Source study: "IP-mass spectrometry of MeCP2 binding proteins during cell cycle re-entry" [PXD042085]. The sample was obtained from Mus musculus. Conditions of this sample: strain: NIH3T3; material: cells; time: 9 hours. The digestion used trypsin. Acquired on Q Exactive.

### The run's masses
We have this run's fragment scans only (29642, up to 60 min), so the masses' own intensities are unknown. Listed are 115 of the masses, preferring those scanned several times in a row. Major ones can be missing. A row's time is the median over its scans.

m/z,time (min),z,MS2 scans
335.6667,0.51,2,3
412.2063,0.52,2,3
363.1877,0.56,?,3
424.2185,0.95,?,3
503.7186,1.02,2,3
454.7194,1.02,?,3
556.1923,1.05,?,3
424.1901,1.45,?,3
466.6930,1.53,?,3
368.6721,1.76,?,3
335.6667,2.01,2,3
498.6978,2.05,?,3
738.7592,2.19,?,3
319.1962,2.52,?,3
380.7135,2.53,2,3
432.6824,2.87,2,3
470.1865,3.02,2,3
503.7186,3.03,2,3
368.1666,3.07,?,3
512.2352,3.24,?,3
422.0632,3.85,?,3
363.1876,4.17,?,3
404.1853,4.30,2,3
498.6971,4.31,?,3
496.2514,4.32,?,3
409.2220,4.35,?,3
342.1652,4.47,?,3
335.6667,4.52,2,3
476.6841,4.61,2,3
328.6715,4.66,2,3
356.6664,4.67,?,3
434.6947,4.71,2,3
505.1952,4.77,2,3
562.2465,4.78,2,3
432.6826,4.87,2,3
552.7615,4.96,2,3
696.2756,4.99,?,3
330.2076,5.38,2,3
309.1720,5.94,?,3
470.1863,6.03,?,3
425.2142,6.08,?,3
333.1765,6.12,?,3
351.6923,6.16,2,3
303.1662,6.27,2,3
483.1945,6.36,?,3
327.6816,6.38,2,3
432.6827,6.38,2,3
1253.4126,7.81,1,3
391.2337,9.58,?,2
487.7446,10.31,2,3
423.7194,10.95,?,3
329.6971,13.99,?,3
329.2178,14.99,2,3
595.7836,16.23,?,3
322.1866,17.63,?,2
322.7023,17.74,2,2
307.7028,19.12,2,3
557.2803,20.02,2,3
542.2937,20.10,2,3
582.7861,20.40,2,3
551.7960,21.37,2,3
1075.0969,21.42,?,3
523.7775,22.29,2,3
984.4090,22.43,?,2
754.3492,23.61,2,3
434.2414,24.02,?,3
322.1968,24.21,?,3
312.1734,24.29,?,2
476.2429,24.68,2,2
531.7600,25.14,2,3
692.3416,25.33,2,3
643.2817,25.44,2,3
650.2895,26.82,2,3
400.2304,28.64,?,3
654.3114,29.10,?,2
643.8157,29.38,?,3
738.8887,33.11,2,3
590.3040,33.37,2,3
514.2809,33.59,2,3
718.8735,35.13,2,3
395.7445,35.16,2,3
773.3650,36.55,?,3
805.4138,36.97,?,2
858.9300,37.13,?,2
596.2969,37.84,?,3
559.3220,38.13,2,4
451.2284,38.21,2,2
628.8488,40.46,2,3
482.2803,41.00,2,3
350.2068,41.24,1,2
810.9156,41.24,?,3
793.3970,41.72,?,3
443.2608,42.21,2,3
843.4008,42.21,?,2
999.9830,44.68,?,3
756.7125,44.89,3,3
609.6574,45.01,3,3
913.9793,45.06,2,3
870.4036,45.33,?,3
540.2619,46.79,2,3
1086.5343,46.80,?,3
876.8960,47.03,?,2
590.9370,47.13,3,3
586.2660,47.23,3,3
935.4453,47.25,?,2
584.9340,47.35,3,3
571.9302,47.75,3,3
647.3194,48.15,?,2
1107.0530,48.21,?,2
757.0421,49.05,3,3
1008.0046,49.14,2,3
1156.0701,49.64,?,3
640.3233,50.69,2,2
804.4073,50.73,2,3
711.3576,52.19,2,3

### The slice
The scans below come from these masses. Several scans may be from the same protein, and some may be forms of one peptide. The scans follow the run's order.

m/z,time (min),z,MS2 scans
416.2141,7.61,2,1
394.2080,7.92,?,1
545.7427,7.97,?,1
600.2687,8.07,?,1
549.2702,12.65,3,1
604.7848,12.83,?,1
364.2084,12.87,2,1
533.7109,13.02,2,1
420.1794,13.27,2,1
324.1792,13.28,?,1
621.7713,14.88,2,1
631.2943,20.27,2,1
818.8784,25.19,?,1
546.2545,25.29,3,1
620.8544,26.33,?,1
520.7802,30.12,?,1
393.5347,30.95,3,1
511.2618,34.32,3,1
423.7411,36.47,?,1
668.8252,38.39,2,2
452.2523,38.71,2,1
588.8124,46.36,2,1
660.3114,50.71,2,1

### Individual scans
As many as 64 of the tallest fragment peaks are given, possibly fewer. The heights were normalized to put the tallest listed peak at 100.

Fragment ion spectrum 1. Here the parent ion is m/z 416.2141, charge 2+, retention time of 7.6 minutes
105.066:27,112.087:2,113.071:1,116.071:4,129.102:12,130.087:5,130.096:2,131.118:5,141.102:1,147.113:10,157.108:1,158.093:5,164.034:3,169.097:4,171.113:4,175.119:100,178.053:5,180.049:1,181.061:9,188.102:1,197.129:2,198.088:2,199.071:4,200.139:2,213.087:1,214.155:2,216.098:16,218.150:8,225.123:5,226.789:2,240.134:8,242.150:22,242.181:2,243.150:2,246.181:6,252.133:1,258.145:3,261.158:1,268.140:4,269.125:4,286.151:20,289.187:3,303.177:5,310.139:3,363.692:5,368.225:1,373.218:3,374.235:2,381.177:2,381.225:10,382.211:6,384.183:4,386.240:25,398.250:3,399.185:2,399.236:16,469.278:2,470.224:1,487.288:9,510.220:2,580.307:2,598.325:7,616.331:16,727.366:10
Annotation: y1 (147.113) | y2 (218.150) | y3 (289.187) | y4 (386.240) | y5 (487.288) | y6 (616.331) | b2 (216.098) | y1-H2O (129.102) | y1-NH3 (130.087) | y2-H2O (200.139) | y5-H2O (469.278) | y6-H2O (598.325) | y7-NH3 (727.366) | y7-H2O++ (363.692) | b2-H2O (198.088) | b2-NH3 (199.071) | a2 (188.102) | internal PAA (240.134) | internal ETPA (399.185)
Interpretation: SQETPAAK [99%]
From: U1 small nuclear ribonucleoprotein A (Snrpa, Q62189)

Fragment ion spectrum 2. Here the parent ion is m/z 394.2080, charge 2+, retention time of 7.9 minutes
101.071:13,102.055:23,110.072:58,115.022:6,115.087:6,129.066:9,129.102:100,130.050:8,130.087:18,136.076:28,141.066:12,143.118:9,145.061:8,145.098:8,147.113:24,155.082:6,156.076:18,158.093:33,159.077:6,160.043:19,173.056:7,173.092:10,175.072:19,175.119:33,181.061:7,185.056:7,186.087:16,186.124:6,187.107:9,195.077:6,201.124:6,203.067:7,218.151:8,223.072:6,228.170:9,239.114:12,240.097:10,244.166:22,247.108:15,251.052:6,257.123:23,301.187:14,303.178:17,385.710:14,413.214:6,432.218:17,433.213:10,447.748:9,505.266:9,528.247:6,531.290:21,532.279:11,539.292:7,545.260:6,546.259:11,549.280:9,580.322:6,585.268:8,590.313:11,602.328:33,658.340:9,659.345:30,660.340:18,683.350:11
Annotation: y1 (175.119) | y2 (303.178) | y3 (432.218) | y4 (531.290) | y5 (602.328) | b2 (186.087) | b3 (257.123) | b3-H2O (239.114) | b3-NH3 (240.097) | a2 (158.093) | imm. Q (101.071) | imm. E (102.055)
Interpretation: NAAVEQR [98%]
From: Supervillin (Svil, Q8K4L3)

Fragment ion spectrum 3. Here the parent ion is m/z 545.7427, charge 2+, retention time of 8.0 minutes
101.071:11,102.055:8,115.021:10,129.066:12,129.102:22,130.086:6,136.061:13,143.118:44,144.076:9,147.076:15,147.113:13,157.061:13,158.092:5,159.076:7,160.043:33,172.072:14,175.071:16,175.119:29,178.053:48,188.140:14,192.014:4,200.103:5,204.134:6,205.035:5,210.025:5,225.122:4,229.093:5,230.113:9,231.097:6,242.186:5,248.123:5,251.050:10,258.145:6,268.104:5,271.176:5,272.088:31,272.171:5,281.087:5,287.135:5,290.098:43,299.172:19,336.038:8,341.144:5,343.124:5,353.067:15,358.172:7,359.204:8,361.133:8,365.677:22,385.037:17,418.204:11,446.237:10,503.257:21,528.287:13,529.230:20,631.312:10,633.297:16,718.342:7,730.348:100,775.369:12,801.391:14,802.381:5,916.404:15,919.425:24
Annotation: y1 (175.119) | y4 (418.204) | y6 (633.297) | y7 (730.348) | y7++ (365.677) | y8 (801.391) | y9 (916.404) | b2 (175.071) | b3 (290.098) | b4 (361.133) | y1-NH3 (158.092) | y2-NH3 (287.135) | y5-NH3 (529.230) | b2-H2O (157.061) | b3-H2O (272.088) | b4-H2O (343.124) | a2 (147.076) | imm. Q (101.071) | imm. E (102.055)
Interpretation: SSDAPSQGGER [99%]
From: Lysyl oxidase homolog 1 (Loxl1, P97873)

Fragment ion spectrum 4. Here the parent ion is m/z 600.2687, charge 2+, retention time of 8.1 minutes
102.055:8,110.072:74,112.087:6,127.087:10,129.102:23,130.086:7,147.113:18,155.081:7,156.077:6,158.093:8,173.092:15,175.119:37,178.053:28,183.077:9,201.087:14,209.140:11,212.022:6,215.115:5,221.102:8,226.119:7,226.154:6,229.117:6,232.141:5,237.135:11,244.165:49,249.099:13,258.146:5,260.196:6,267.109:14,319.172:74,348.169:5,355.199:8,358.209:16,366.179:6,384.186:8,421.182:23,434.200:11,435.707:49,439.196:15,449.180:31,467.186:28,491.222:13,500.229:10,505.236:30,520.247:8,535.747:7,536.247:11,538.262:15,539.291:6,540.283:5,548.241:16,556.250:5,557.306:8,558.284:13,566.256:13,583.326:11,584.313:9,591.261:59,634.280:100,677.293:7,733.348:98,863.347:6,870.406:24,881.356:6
Annotation: y1 (175.119) | y2 (232.141) | y3 (319.172) | y4 (434.200) | y5 (505.236) | y6 (634.280) | y7 (733.348) | y8 (870.406) | y8++ (435.707) | y9++ (500.229) | y10++ (535.747) | b2 (201.087) | b4 (467.186) | b5 (566.256) | b8 (881.356) | y1-NH3 (158.093) | y2-NH3 (215.115) | y9-H2O++ (491.222) | b2-H2O (183.077) | b4-H2O (449.180) | b5-H2O (548.241) | b6-H2O (677.293) | b8-H2O (863.347) | a1 (102.055) | a2 (173.092) | a4 (439.196) | a5 (538.262) | prec-H2O++ (591.261) | internal HV-CO (209.140) | internal VE (229.117) | internal HV (237.135) | internal EH-H2O (249.099) | internal EH (267.109) | internal EHV-H2O (348.169) | internal EHV (366.179) | imm. H (110.072) | imm. R-NH3 (112.087)
Interpretation: EAEHVEADSGR [99%]

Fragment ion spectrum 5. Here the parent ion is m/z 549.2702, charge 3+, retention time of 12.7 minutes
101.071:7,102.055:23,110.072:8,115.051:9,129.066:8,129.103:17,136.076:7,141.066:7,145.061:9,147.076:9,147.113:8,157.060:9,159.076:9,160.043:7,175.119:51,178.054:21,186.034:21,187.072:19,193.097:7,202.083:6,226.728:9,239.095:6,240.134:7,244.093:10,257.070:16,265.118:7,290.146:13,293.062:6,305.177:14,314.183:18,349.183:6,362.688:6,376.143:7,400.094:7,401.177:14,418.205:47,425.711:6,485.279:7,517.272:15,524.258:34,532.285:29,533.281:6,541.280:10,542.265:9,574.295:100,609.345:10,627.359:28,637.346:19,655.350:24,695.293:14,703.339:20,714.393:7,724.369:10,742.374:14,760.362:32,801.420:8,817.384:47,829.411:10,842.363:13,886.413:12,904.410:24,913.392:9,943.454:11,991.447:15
Annotation: y1 (175.119) | y2 (290.146) | y3 (418.205) | y4 (517.272) | y5 (574.295) | y6 (703.339) | y7 (760.362) | y8 (817.384) | y9 (904.410) | y10 (991.447) | b2 (187.072) | b3 (244.093) | b6 (542.265) | b7 (655.350) | b8 (742.374) | b9 (829.411) | b11 (943.454) | y3-NH3 (401.177) | y9-H2O (886.413) | b6-H2O (524.258) | b7-H2O (637.346) | b8-H2O (724.369) | b8-H2O++ (362.688) | a1 (102.055) | a2 (159.076) | a7 (627.359) | a8 (714.393) | a9 (801.420) | internal GG (115.051) | internal SG (145.061) | internal SGG (202.083) | imm. Q (101.071)
Interpretation: EGGR[+28.0313]GGISSGGEGVQDR [85%]; alternatively none of these [15%]
From: A-kinase anchor protein 8 (Akap8, Q9DBR0)

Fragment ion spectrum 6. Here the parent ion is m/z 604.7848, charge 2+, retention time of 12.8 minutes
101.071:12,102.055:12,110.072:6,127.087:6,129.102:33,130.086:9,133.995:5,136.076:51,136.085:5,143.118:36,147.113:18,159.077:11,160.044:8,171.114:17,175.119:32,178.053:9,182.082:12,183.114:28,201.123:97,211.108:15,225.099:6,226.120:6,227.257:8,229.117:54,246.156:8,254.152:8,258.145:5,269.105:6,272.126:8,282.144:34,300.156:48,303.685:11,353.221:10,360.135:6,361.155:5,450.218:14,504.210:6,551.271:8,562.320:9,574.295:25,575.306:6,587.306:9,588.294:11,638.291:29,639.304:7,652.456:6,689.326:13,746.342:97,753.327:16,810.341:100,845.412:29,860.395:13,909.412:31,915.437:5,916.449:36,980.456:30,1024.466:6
Annotation: y1 (175.119) | y2 (246.156) | y4 (450.218) | y5 (551.271) | y6 (638.291) | y7 (753.327) | y8 (810.341) | y9 (909.412) | y10 (980.456) | b2 (229.117) | b3 (300.156) | y6-CH4SO (574.295) | y7-CH4SO (689.326) | y8-CH4SO (746.342) | y9-CH4SO (845.412) | y10-CH4SO (916.449) | b2-H2O (211.108) | b3-H2O (282.144) | a1 (102.055) | a2 (201.123) | internal VA-CO (143.118) | internal TG (159.077) | internal VA (171.114) | internal VGD (272.126)
Interpretation: EVAVGDSTGM[+15.9949]AR [99%]
From: Lysyl oxidase homolog 1 (Loxl1, P97873)

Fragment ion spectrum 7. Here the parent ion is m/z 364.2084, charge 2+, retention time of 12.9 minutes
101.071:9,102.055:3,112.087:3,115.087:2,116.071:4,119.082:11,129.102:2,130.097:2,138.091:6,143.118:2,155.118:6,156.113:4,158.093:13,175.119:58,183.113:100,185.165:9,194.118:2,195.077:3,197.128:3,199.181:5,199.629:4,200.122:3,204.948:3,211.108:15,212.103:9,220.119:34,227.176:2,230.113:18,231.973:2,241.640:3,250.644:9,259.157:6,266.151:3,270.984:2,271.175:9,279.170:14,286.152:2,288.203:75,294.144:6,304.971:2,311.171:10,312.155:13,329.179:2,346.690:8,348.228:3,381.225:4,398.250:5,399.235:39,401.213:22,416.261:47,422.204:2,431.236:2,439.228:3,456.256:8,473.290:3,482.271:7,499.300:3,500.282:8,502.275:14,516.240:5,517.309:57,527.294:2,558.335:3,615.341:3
Annotation: nothing assigned
Interpretation: unidentified

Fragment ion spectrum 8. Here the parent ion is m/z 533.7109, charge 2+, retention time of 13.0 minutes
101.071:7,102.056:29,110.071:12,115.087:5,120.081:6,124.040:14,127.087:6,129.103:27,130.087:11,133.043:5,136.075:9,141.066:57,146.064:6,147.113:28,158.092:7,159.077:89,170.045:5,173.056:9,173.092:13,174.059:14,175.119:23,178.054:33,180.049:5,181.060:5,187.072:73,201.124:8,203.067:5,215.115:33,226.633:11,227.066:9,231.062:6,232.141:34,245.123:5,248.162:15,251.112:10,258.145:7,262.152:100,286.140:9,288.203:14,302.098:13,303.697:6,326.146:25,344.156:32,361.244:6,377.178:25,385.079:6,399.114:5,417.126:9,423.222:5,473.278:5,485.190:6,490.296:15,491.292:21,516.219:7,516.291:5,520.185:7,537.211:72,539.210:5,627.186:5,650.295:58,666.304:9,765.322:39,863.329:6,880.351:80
Annotation: y1 (175.119) | y2 (262.152) | y3 (377.178) | y4 (537.211) | y5 (650.295) | y6 (765.322) | y7 (880.351) | b2 (187.072) | b3 (302.098) | b4 (417.126) | y1-NH3 (158.092) | y2-NH3 (245.123) | y4-NH3 (520.185) | y7-NH3 (863.329) | b4-H2O (399.114) | a2 (159.077) | internal DS (203.067) | internal DD (231.062) | imm. E (102.056) | imm. C(cam) (133.043)
Interpretation: GEDDLC[+57.0215]DSR [99%]
From: A-kinase anchor protein 8 (Akap8, Q9DBR0)

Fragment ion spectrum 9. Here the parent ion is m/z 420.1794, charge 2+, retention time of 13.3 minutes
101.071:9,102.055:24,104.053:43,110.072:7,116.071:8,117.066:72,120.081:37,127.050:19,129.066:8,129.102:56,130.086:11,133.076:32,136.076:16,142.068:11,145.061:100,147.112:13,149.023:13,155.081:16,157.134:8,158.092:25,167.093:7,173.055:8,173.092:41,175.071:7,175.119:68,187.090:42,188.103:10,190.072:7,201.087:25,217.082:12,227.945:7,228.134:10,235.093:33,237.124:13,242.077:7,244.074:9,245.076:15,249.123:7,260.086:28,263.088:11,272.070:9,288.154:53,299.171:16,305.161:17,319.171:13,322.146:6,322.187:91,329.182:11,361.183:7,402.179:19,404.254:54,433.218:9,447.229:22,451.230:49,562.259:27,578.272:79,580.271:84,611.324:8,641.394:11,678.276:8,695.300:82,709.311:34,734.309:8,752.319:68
Annotation: y1 (175.119) | y2 (322.187) | y3 (451.230) | y4 (580.271) | y5 (695.300) | y6 (752.319) | b2 (145.061) | b3 (260.086) | y1-NH3 (158.092) | y2-NH3 (305.161) | y3-H2O (433.218) | y4-H2O (562.259) | y5-NH3 (678.276) | y6-H2O (734.309) | b2-H2O (127.050) | b3-H2O (242.077) | a2 (117.066) | internal GD (173.055) | internal DE-CO (217.082) | internal DE (245.076) | imm. E (102.055) | imm. F (120.081)
Interpretation: SGDEEFR [99%]
From: A-kinase anchor protein 8 (Akap8, Q9DBR0)

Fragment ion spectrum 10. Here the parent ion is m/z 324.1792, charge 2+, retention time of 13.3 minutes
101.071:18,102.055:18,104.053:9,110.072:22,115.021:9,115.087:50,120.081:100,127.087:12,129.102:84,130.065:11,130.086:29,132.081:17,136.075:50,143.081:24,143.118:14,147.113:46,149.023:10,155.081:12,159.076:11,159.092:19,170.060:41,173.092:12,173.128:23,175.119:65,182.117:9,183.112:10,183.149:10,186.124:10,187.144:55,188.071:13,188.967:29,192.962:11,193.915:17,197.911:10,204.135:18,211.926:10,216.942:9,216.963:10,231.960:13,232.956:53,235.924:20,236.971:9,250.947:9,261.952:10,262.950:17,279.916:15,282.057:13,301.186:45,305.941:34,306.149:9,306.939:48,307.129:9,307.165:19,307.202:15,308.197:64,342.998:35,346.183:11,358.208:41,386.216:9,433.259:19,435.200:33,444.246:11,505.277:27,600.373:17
Annotation: y1 (147.113) | y2 (204.135) | y3 (301.186) | y4 (358.208) | y5 (505.277) | b2 (143.081) | y1-H2O (129.102) | y1-NH3 (130.086) | y2-H2O (186.124) | a2 (115.087) | imm. F (120.081)
Interpretation: AAFGPGK [95%]
From: Galectin-3-binding protein (Lgals3bp, Q07797)

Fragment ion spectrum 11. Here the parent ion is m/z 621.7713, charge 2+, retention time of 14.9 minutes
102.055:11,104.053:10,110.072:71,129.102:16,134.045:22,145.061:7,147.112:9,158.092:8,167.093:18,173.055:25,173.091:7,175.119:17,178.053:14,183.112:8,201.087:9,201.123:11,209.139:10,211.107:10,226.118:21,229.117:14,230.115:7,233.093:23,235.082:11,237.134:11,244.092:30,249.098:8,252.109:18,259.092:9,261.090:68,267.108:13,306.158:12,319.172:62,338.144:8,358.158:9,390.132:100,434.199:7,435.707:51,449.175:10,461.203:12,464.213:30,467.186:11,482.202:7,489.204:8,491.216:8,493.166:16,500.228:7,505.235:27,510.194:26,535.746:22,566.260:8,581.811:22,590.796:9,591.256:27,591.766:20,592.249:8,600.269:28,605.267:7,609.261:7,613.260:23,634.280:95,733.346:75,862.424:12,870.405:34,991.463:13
Against scan 4, this peptide measures about 43.01 Da heavier. Shared peaks include that scan's y4, y5, y6, y7, y8, y8++, y9++ and y10++. Shifted by that mass: that scan's b2 to 244.092, b4 to 510.194, b5 to 609.261.
Annotation: y1 (175.119) | y3 (319.172) | y4 (434.199) | y5 (505.235) | y6 (634.280) | y7 (733.346) | y8 (870.405) | y8++ (435.707) | y9++ (500.228) | y10++ (535.746) | b1 (173.055) | b2 (244.092) | b4 (510.194) | b5 (609.261) | y1-NH3 (158.092) | b5-H2O (591.256) | a1 (145.061) | a4 (482.202) | prec-NH3++ (613.260) | internal AE-CO (173.091) | internal AE (201.087) | internal VE-CO (201.123) | internal HV-CO (209.139) | internal VE-H2O (211.107) | internal VE (229.117) | internal HV (237.134) | internal EH-H2O (249.098) | internal EH (267.108) | internal AEH (338.144) | imm. E (102.055) | imm. H (110.072)
Interpretation: [+43.0058]-EAEHVEADSGR [90%]

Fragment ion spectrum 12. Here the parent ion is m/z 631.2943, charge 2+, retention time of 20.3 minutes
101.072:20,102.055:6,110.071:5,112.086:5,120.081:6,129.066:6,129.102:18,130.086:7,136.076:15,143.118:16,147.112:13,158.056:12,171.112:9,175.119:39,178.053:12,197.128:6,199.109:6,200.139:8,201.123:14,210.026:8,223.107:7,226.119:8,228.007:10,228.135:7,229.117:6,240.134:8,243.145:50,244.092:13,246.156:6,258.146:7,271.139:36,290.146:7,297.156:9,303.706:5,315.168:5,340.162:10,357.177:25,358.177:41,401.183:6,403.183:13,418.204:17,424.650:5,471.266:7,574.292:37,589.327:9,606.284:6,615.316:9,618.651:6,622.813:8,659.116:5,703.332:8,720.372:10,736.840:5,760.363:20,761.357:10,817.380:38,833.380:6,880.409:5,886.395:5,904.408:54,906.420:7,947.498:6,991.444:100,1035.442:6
Compared with scan 5, this peptide measures about 384.21 Da lighter. Recurring here: that scan's y2, y3, y5, y6, y7, y8, y9 and y10. Moved by the same mass: that scan's b6 to 158.056 (b2 here), b7 to 271.139 (b3 here).
Annotation: y1 (175.119) | y2 (290.146) | y3 (418.204) | y5 (574.292) | y6 (703.332) | y7 (760.363) | y8 (817.380) | y9 (904.408) | y10 (991.444) | b2 (158.056) | b3 (271.139) | y3-NH3 (401.183) | y9-H2O (886.395) | b4-H2O (340.162) | a3 (243.145) | internal GI-CO (143.118) | internal GI (171.112) | internal VQ-CO (200.139) | internal IS (201.123) | internal VQ (228.135) | internal GIS-H2O (240.134) | internal QD (244.092) | internal GIS (258.146) | imm. Q (101.072) | imm. E (102.055) | imm. R-NH3 (112.086)
Interpretation: [+43.0058]-GGISSGGEGVQDR [85%]; alternatively none of these [15%]
From: A-kinase anchor protein 8 (Akap8, Q9DBR0)

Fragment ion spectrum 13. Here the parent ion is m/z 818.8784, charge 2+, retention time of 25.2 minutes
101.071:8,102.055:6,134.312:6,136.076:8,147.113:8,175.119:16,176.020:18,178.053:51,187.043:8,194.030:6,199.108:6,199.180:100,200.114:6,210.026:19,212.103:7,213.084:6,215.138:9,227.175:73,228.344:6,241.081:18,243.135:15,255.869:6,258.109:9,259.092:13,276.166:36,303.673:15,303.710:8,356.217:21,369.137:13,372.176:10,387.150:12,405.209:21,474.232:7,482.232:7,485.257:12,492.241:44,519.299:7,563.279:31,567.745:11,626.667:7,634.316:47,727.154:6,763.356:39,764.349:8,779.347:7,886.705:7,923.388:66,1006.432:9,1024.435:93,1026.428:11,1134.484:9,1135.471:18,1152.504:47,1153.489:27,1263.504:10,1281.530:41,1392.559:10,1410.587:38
Annotation: y1 (175.119) | y2 (276.166) | y3 (405.209) | y4 (492.241) | y5 (563.279) | y6 (634.316) | y7 (763.356) | y8 (923.388) | y9 (1024.435) | y10 (1152.504) | y11 (1281.530) | y12 (1410.587) | b2 (227.175) | b3 (356.217) | b4 (485.257) | y4-H2O (474.232) | y9-H2O (1006.432) | y10-H2O (1134.484) | y10-NH3 (1135.471) | y10-H2O++ (567.745) | y12-H2O (1392.559) | a2 (199.180) | internal LE-CO (215.138) | internal EE-H2O (241.081) | internal LE (243.135) | internal EQ (258.109) | internal EE (259.092) | internal EEQ-H2O (369.137) | internal LEE (372.176) | internal EEQ (387.150) | imm. Q (101.071) | imm. E (102.055)
Interpretation: LLEEQTC[+57.0215]EAASETR [99%]
From: A-kinase anchor protein 8 (Akap8, Q9DBR0)

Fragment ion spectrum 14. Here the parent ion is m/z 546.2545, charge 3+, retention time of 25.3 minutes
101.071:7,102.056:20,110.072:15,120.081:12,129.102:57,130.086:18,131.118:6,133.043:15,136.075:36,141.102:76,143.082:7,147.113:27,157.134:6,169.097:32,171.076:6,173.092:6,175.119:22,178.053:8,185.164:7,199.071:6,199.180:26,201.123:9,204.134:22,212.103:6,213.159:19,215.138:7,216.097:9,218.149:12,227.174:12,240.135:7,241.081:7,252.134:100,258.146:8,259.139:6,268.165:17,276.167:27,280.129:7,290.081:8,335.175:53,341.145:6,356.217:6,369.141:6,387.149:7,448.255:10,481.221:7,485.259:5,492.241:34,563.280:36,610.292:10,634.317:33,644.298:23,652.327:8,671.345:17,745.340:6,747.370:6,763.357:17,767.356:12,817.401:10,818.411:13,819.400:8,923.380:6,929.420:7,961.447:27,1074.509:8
Same neutral mass as scan 13, in a different charge state and at about the same time. Recurring here: scan 13's b4, y1, y2, y4, y5, y6, y7 and y8.
Annotation: y1 (175.119) | y2 (276.167) | y4 (492.241) | y5 (563.280) | y6 (634.317) | y7 (763.357) | y8 (923.380) | b2 (227.174) | b3 (356.217) | b4 (485.259) | y2-NH3 (259.139) | y7-H2O (745.340) | a2 (199.180) | internal EEQ-H2O (369.141) | internal EEQ (387.149) | imm. Q (101.071) | imm. E (102.056) | imm. C(cam) (133.043)
Interpretation: LLEEQTC[+57.0215]EAASETR [99%]
From: A-kinase anchor protein 8 (Akap8, Q9DBR0)

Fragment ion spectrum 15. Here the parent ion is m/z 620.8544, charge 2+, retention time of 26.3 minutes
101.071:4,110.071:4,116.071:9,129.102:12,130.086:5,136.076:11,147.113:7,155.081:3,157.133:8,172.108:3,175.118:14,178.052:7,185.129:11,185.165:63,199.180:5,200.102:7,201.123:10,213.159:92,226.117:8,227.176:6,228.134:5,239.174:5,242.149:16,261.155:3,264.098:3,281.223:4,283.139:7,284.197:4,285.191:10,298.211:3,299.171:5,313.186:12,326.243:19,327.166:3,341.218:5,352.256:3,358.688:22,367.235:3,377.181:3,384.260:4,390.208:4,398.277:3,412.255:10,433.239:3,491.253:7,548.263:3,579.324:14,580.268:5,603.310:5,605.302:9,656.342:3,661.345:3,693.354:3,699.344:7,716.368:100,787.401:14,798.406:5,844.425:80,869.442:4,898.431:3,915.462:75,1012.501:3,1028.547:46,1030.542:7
Annotation: y1 (175.118) | y3 (390.208) | y4 (491.253) | y6 (716.368) | y6++ (358.688) | y7 (787.401) | y8 (844.425) | y9 (915.462) | y10 (1028.547) | b2 (213.159) | b3 (326.243) | y6-NH3 (699.344) | y9-NH3 (898.431) | a2 (185.165) | internal LA-CO (157.133) | internal LA (185.129) | internal LL-CO (199.180) | internal AGA (200.102) | internal PQ (226.117) | internal LL (227.176) | internal LAG (242.149) | internal LLA (298.211) | internal LAGA (313.186) | internal PQT (327.166) | imm. Q (101.071)
Interpretation: VLLAGAPQTSQR [99%]
From: Lysyl oxidase homolog 1 (Loxl1, P97873)

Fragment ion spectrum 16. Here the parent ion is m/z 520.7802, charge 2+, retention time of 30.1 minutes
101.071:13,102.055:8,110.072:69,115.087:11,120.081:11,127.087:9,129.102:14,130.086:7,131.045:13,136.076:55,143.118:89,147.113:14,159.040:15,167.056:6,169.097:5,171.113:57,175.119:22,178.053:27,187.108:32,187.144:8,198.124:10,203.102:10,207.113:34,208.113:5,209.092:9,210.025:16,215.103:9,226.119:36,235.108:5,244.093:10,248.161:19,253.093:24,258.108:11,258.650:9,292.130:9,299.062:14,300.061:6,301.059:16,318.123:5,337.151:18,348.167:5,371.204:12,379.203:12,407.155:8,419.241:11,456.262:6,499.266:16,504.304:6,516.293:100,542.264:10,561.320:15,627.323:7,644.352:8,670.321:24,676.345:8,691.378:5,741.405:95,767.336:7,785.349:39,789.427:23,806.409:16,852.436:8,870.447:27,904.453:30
Annotation: y1 (175.119) | y3 (419.241) | y4 (516.293) | y4++ (258.650) | y5 (644.352) | y6 (741.405) | y6++ (371.204) | y7 (870.447) | b2 (171.113) | y4-NH3 (499.266) | y5-NH3 (627.323) | y7-H2O (852.436) | a2 (143.118) | imm. Q (101.071) | imm. E (102.055) | imm. F (120.081)
Interpretation: AVEPQPPFR [99%]
From: Lysyl oxidase homolog 1 (Loxl1, P97873)

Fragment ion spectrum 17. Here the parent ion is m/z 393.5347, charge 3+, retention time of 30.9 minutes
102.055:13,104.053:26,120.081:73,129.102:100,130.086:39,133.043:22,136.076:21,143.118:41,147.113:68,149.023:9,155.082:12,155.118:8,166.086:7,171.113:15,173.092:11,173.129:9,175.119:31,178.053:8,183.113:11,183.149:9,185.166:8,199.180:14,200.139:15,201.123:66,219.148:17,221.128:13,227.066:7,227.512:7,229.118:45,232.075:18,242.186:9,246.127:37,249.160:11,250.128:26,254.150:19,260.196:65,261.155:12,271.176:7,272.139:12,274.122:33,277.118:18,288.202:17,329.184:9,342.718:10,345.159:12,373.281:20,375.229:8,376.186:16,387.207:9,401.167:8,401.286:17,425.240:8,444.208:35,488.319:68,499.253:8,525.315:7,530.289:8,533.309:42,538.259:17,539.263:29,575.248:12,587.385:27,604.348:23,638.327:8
Annotation: y1 (147.113) | y2 (260.196) | y3 (373.281) | y4 (533.309) | y5 (604.348) | b2 (200.139) | b3 (329.184) | b4 (444.208) | b5 (575.248) | y1-H2O (129.102) | y1-NH3 (130.086) | y2-H2O (242.186) | b2-NH3 (183.113) | internal AC[+57.0215]L (345.159) | internal C[+57.0215]LL (387.207) | imm. M (104.053) | imm. C(cam) (133.043)
Interpretation: AKQ[+0.9840]DMAC[+57.0215]LLK [98%]

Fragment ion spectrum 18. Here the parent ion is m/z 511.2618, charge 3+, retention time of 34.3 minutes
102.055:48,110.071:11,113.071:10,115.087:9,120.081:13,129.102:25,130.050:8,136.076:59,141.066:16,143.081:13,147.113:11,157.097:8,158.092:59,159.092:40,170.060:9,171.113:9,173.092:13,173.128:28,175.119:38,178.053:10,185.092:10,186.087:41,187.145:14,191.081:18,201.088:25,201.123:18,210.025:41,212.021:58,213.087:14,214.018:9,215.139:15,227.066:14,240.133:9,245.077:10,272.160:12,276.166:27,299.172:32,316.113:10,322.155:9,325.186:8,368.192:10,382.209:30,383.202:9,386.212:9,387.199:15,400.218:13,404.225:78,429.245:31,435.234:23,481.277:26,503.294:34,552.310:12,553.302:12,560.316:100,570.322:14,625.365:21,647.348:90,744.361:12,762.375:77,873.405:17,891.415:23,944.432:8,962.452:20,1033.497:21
Annotation: y1 (175.119) | y2 (276.166) | y3 (404.225) | y4 (503.294) | y5 (560.316) | y6 (647.348) | y7 (762.375) | y8 (891.415) | y9 (962.452) | y10 (1033.497) | b2 (186.087) | b3 (299.172) | b4 (400.218) | b6 (570.322) | y3-H2O (386.212) | y3-NH3 (387.199) | y7-H2O (744.361) | y8-H2O (873.405) | b4-H2O (382.209) | b5-H2O (481.277) | b6-H2O (552.310) | b6-NH3 (553.302) | a2 (158.092) | internal AA-CO (115.087) | internal GV-CO (129.102) | internal AA (143.081) | internal GV (157.097) | internal VA (171.113) | internal AE-CO (173.092) | internal TV-CO (173.128) | internal LT-CO (187.145) | internal AE (201.088) | internal TV (201.123) | internal LT (215.139) | internal ED-H2O (227.066) | internal ED (245.077) | internal TVA (272.160) | internal AED (316.113) | imm. E (102.055)
Interpretation: NALTVAAEDSGVQTR [99%]
From: Supervillin (Svil, Q8K4L3)

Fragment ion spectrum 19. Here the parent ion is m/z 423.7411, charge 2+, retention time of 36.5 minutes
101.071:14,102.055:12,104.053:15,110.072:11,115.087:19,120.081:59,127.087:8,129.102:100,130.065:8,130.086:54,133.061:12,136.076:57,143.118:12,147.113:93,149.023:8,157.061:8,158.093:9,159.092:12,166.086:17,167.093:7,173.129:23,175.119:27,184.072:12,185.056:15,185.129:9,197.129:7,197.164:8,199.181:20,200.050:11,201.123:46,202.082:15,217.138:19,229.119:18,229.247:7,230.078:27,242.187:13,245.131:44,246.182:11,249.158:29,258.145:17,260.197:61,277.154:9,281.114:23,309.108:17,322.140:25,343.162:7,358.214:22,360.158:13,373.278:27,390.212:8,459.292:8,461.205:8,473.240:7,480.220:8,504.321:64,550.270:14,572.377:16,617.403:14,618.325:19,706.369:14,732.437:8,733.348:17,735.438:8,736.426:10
Annotation: y1 (147.113) | y2 (260.197) | y3 (373.278) | y4 (504.321) | y5 (617.403) | y6 (732.437) | b2 (230.078) | b3 (343.162) | y1-H2O (129.102) | y1-NH3 (130.086) | y2-H2O (242.187) | a2 (202.082) | internal IML (358.214) | internal DIM (360.158) | internal DIML (473.240) | imm. M (104.053)
Interpretation: NDIMLIK [98%]
From: Trypsin (P00761, Sus scrofa) (or a close relative), a common contaminant

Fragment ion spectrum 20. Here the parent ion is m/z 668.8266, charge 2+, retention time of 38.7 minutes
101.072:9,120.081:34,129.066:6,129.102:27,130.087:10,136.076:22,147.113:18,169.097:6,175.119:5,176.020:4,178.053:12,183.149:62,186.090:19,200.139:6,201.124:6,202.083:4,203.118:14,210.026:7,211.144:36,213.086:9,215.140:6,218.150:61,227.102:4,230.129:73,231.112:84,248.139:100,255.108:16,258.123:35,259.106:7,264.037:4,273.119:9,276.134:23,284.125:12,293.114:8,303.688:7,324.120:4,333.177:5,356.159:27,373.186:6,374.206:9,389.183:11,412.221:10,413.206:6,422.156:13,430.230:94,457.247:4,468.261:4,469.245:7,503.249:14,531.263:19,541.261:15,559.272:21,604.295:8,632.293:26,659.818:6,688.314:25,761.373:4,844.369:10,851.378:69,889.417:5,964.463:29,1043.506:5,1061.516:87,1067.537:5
Annotation: y1 (147.113) | y2 (218.150) | y3 (333.177) | y4 (430.230) | y5 (559.272) | y6 (688.314) | y7 (851.378) | y8 (964.463) | y9 (1061.516) | y9++ (531.263) | b2 (276.134) | b3 (373.186) | y1-H2O (129.102) | y1-NH3 (130.087) | y2-H2O (200.139) | y2-NH3 (201.124) | y4-H2O (412.221) | y4-NH3 (413.206) | y5-H2O (541.261) | y9-H2O (1043.506) | b2-H2O (258.123) | b2-NH3 (259.106) | b3-NH3 (356.159) | b4-H2O (468.261) | b4-NH3 (469.245) | b7-H2O (889.417) | a1 (101.072) | a2 (248.139) | prec-H2O++ (659.818) | internal PL-CO (183.149) | internal PL (211.144) | internal PD (213.086) | internal EP (227.102) | internal PDA (284.125) | internal YE (293.114) | internal PLY (374.206) | internal YEE (422.156) | internal PLYE (503.249) | internal PLYEE (632.293) | imm. F (120.081) | imm. Y (136.076)
Interpretation: QFPLYEEPDAK [99%]
From: A-kinase anchor protein 8 (Akap8, Q9DBR0)

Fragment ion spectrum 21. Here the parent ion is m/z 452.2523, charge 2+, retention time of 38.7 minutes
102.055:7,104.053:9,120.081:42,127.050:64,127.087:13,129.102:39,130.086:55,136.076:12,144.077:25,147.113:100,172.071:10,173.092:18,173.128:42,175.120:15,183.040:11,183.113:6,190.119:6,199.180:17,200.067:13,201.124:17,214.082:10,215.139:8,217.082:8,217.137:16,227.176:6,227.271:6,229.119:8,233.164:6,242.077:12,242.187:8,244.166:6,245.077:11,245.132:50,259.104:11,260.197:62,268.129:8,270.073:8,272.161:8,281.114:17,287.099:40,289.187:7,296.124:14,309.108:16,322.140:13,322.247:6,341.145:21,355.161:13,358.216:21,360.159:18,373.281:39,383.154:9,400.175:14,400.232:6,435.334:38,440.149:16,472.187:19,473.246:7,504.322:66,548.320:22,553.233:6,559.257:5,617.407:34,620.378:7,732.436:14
Against scan 19, the neutral mass is about 57.02 Da heavier. Recurring here: that scan's y1, y2, y3, y4, y5 and y6. Moved by the same mass: scan 19's b2 to 287.099.
Annotation: y1 (147.113) | y2 (260.197) | y3 (373.281) | y4 (504.322) | y5 (617.407) | y6 (732.436) | b1 (172.071) | b2 (287.099) | y1-H2O (129.102) | y1-NH3 (130.086) | y2-H2O (242.187) | b2-NH3 (270.073) | b3-NH3 (383.154) | a1 (144.077) | a2 (259.104) | internal IML (358.216) | internal DIM (360.159) | internal DIML (473.246) | imm. M (104.053)
Interpretation: [+57.0215]-NDIMLIK [90%]
From: Trypsin (P00761, Sus scrofa) (or a close relative), a common contaminant

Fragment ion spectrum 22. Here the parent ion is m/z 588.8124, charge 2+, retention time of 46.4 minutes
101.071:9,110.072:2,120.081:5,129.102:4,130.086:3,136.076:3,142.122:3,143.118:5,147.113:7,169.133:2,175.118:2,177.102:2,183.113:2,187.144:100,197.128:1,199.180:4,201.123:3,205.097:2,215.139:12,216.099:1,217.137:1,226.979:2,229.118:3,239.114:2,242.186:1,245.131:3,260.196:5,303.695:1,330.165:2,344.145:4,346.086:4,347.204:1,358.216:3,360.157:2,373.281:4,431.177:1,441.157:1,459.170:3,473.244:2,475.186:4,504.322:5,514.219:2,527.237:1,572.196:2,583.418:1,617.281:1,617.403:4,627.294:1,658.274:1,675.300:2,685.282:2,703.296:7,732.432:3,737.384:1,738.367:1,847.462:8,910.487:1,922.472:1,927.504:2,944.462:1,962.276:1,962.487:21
Compared with scan 21, the neutral mass is about 273.12 Da heavier. The peaks in common include that scan's y1, y2, y3, y4, y5 and y6.
Annotation: y1 (147.113) | y2 (260.196) | y3 (373.281) | y4 (504.322) | y5 (617.403) | y6 (732.432) | y7 (847.462) | y8 (962.487) | b2 (215.139) | b3 (330.165) | y1-H2O (129.102) | y1-NH3 (130.086) | y2-H2O (242.186) | b2-H2O (197.128) | a2 (187.144) | internal LD-CO (201.123) | internal IM-CO (217.137) | internal LD (229.118) | internal IM (245.131) | internal LDN[+0.9840] (344.145) | internal DN[+0.9840]D (346.086) | internal IML (358.216) | internal DIM (360.157) | internal LDN[+0.9840]D (459.170) | internal DIML (473.244) | internal N[+0.9840]DIM (475.186)
Interpretation: TLDN[+0.9840]DIMLIK [99%]
From: Trypsin (P00761, Sus scrofa), a common contaminant

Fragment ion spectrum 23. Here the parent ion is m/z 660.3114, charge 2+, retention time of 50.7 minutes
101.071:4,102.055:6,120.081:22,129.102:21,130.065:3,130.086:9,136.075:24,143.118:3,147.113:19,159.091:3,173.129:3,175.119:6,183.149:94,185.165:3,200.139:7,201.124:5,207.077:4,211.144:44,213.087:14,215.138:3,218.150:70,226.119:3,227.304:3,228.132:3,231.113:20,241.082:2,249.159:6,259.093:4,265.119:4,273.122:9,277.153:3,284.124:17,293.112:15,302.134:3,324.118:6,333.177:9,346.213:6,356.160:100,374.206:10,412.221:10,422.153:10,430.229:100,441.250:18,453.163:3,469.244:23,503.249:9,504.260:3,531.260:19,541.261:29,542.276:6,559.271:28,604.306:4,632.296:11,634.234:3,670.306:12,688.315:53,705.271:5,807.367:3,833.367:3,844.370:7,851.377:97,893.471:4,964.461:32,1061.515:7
Compared with scan 20, the neutral mass is about 17.03 Da lighter. Recurring here: scan 20's y3, y4, y5, y6, y7, y8, y9 and y9++. Moved by the same mass: scan 20's b3 to 356.160.
Annotation: y1 (147.113) | y2 (218.150) | y3 (333.177) | y4 (430.229) | y5 (559.271) | y6 (688.315) | y7 (851.377) | y8 (964.461) | y9 (1061.515) | y9++ (531.260) | b3 (356.160) | b4 (469.244) | y1-H2O (129.102) | y1-NH3 (130.086) | y2-H2O (200.139) | y2-NH3 (201.124) | y4-H2O (412.221) | y5-H2O (541.261) | y6-H2O (670.306) | y7-H2O (833.367) | a2 (231.113) | a4 (441.250) | internal PL-CO (183.149) | internal PL (211.144) | internal PD (213.087) | internal EE-H2O (241.082) | internal LY-CO (249.159) | internal EE (259.093) | internal YE-CO (265.119) | internal LY (277.153) | internal PDA (284.124) | internal YE (293.112) | internal PLY (374.206) | internal YEE (422.153) | internal PLYE (503.249) | internal PLYEE (632.296) | imm. Q (101.071) | imm. E (102.055) | imm. F (120.081) | imm. Y (136.075)
Interpretation: [-17.0265]-QFPLYEEPDAK [99%]
From: A-kinase anchor protein 8 (Akap8, Q9DBR0)

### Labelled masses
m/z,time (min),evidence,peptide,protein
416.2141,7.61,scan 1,SQETPAAK,Snrpa
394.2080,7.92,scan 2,NAAVEQR,Svil
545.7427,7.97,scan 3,SSDAPSQGGER,Loxl1
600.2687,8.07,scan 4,EAEHVEADSGR,-
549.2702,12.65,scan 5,EGGR[+28.0313]GGISSGGEGVQDR,Akap8
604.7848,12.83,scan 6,EVAVGDSTGM[+15.9949]AR,Loxl1
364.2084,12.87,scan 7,unknown,-
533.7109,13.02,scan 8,GEDDLC[+57.0215]DSR,Akap8
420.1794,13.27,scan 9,SGDEEFR,Akap8
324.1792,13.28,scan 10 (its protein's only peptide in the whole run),AAFGPGK,Lgals3bp (rests on one peptide)
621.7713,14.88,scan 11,[+43.0058]-EAEHVEADSGR,-
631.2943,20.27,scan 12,[+43.0058]-GGISSGGEGVQDR,Akap8
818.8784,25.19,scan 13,LLEEQTC[+57.0215]EAASETR,Akap8
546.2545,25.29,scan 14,LLEEQTC[+57.0215]EAASETR,Akap8
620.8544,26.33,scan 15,VLLAGAPQTSQR,Loxl1
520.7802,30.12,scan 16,AVEPQPPFR,Loxl1
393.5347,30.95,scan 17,AKQ[+0.9840]DMAC[+57.0215]LLK,-
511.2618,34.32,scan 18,NALTVAAEDSGVQTR,Svil
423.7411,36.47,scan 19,NDIMLIK,"Trypsin (P00761) of Sus scrofa (or a close relative), a contaminant"
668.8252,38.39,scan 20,QFPLYEEPDAK,Akap8
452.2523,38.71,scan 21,[+57.0215]-NDIMLIK,"Trypsin (P00761) of Sus scrofa (or a close relative), a contaminant"
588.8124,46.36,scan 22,TLDN[+0.9840]DIMLIK,"Trypsin (P00761) of Sus scrofa, a contaminant"
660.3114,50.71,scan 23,[-17.0265]-QFPLYEEPDAK,Akap8

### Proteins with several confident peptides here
- Scans 2 and 18: 2 peptides of Supervillin (Svil, Q8K4L3). These scans cover residues 679-685 and 911-925 of its 2170 residues.
- Scans 3, 6, 15 and 16: 4 peptides of Lysyl oxidase homolog 1 (Loxl1, P97873). These scans cover residues 75-86, 130-141, 350-358 and 369-379 of its 607 residues.
- Scans 5, 8, 9, 12, 13, 14, 20 and 23: 6 peptides of A-kinase anchor protein 8 (Akap8, Q9DBR0). These scans cover residues 106-122, 304-314, 336-351 and 620-633 of its 687 residues.
- Scans 19, 21 and 22: 2 peptides of Trypsin (P00761, Sus scrofa), a common contaminant. These scans cover residues 88-97 of its 231 residues. 1 of the peptides could also come from a close relative.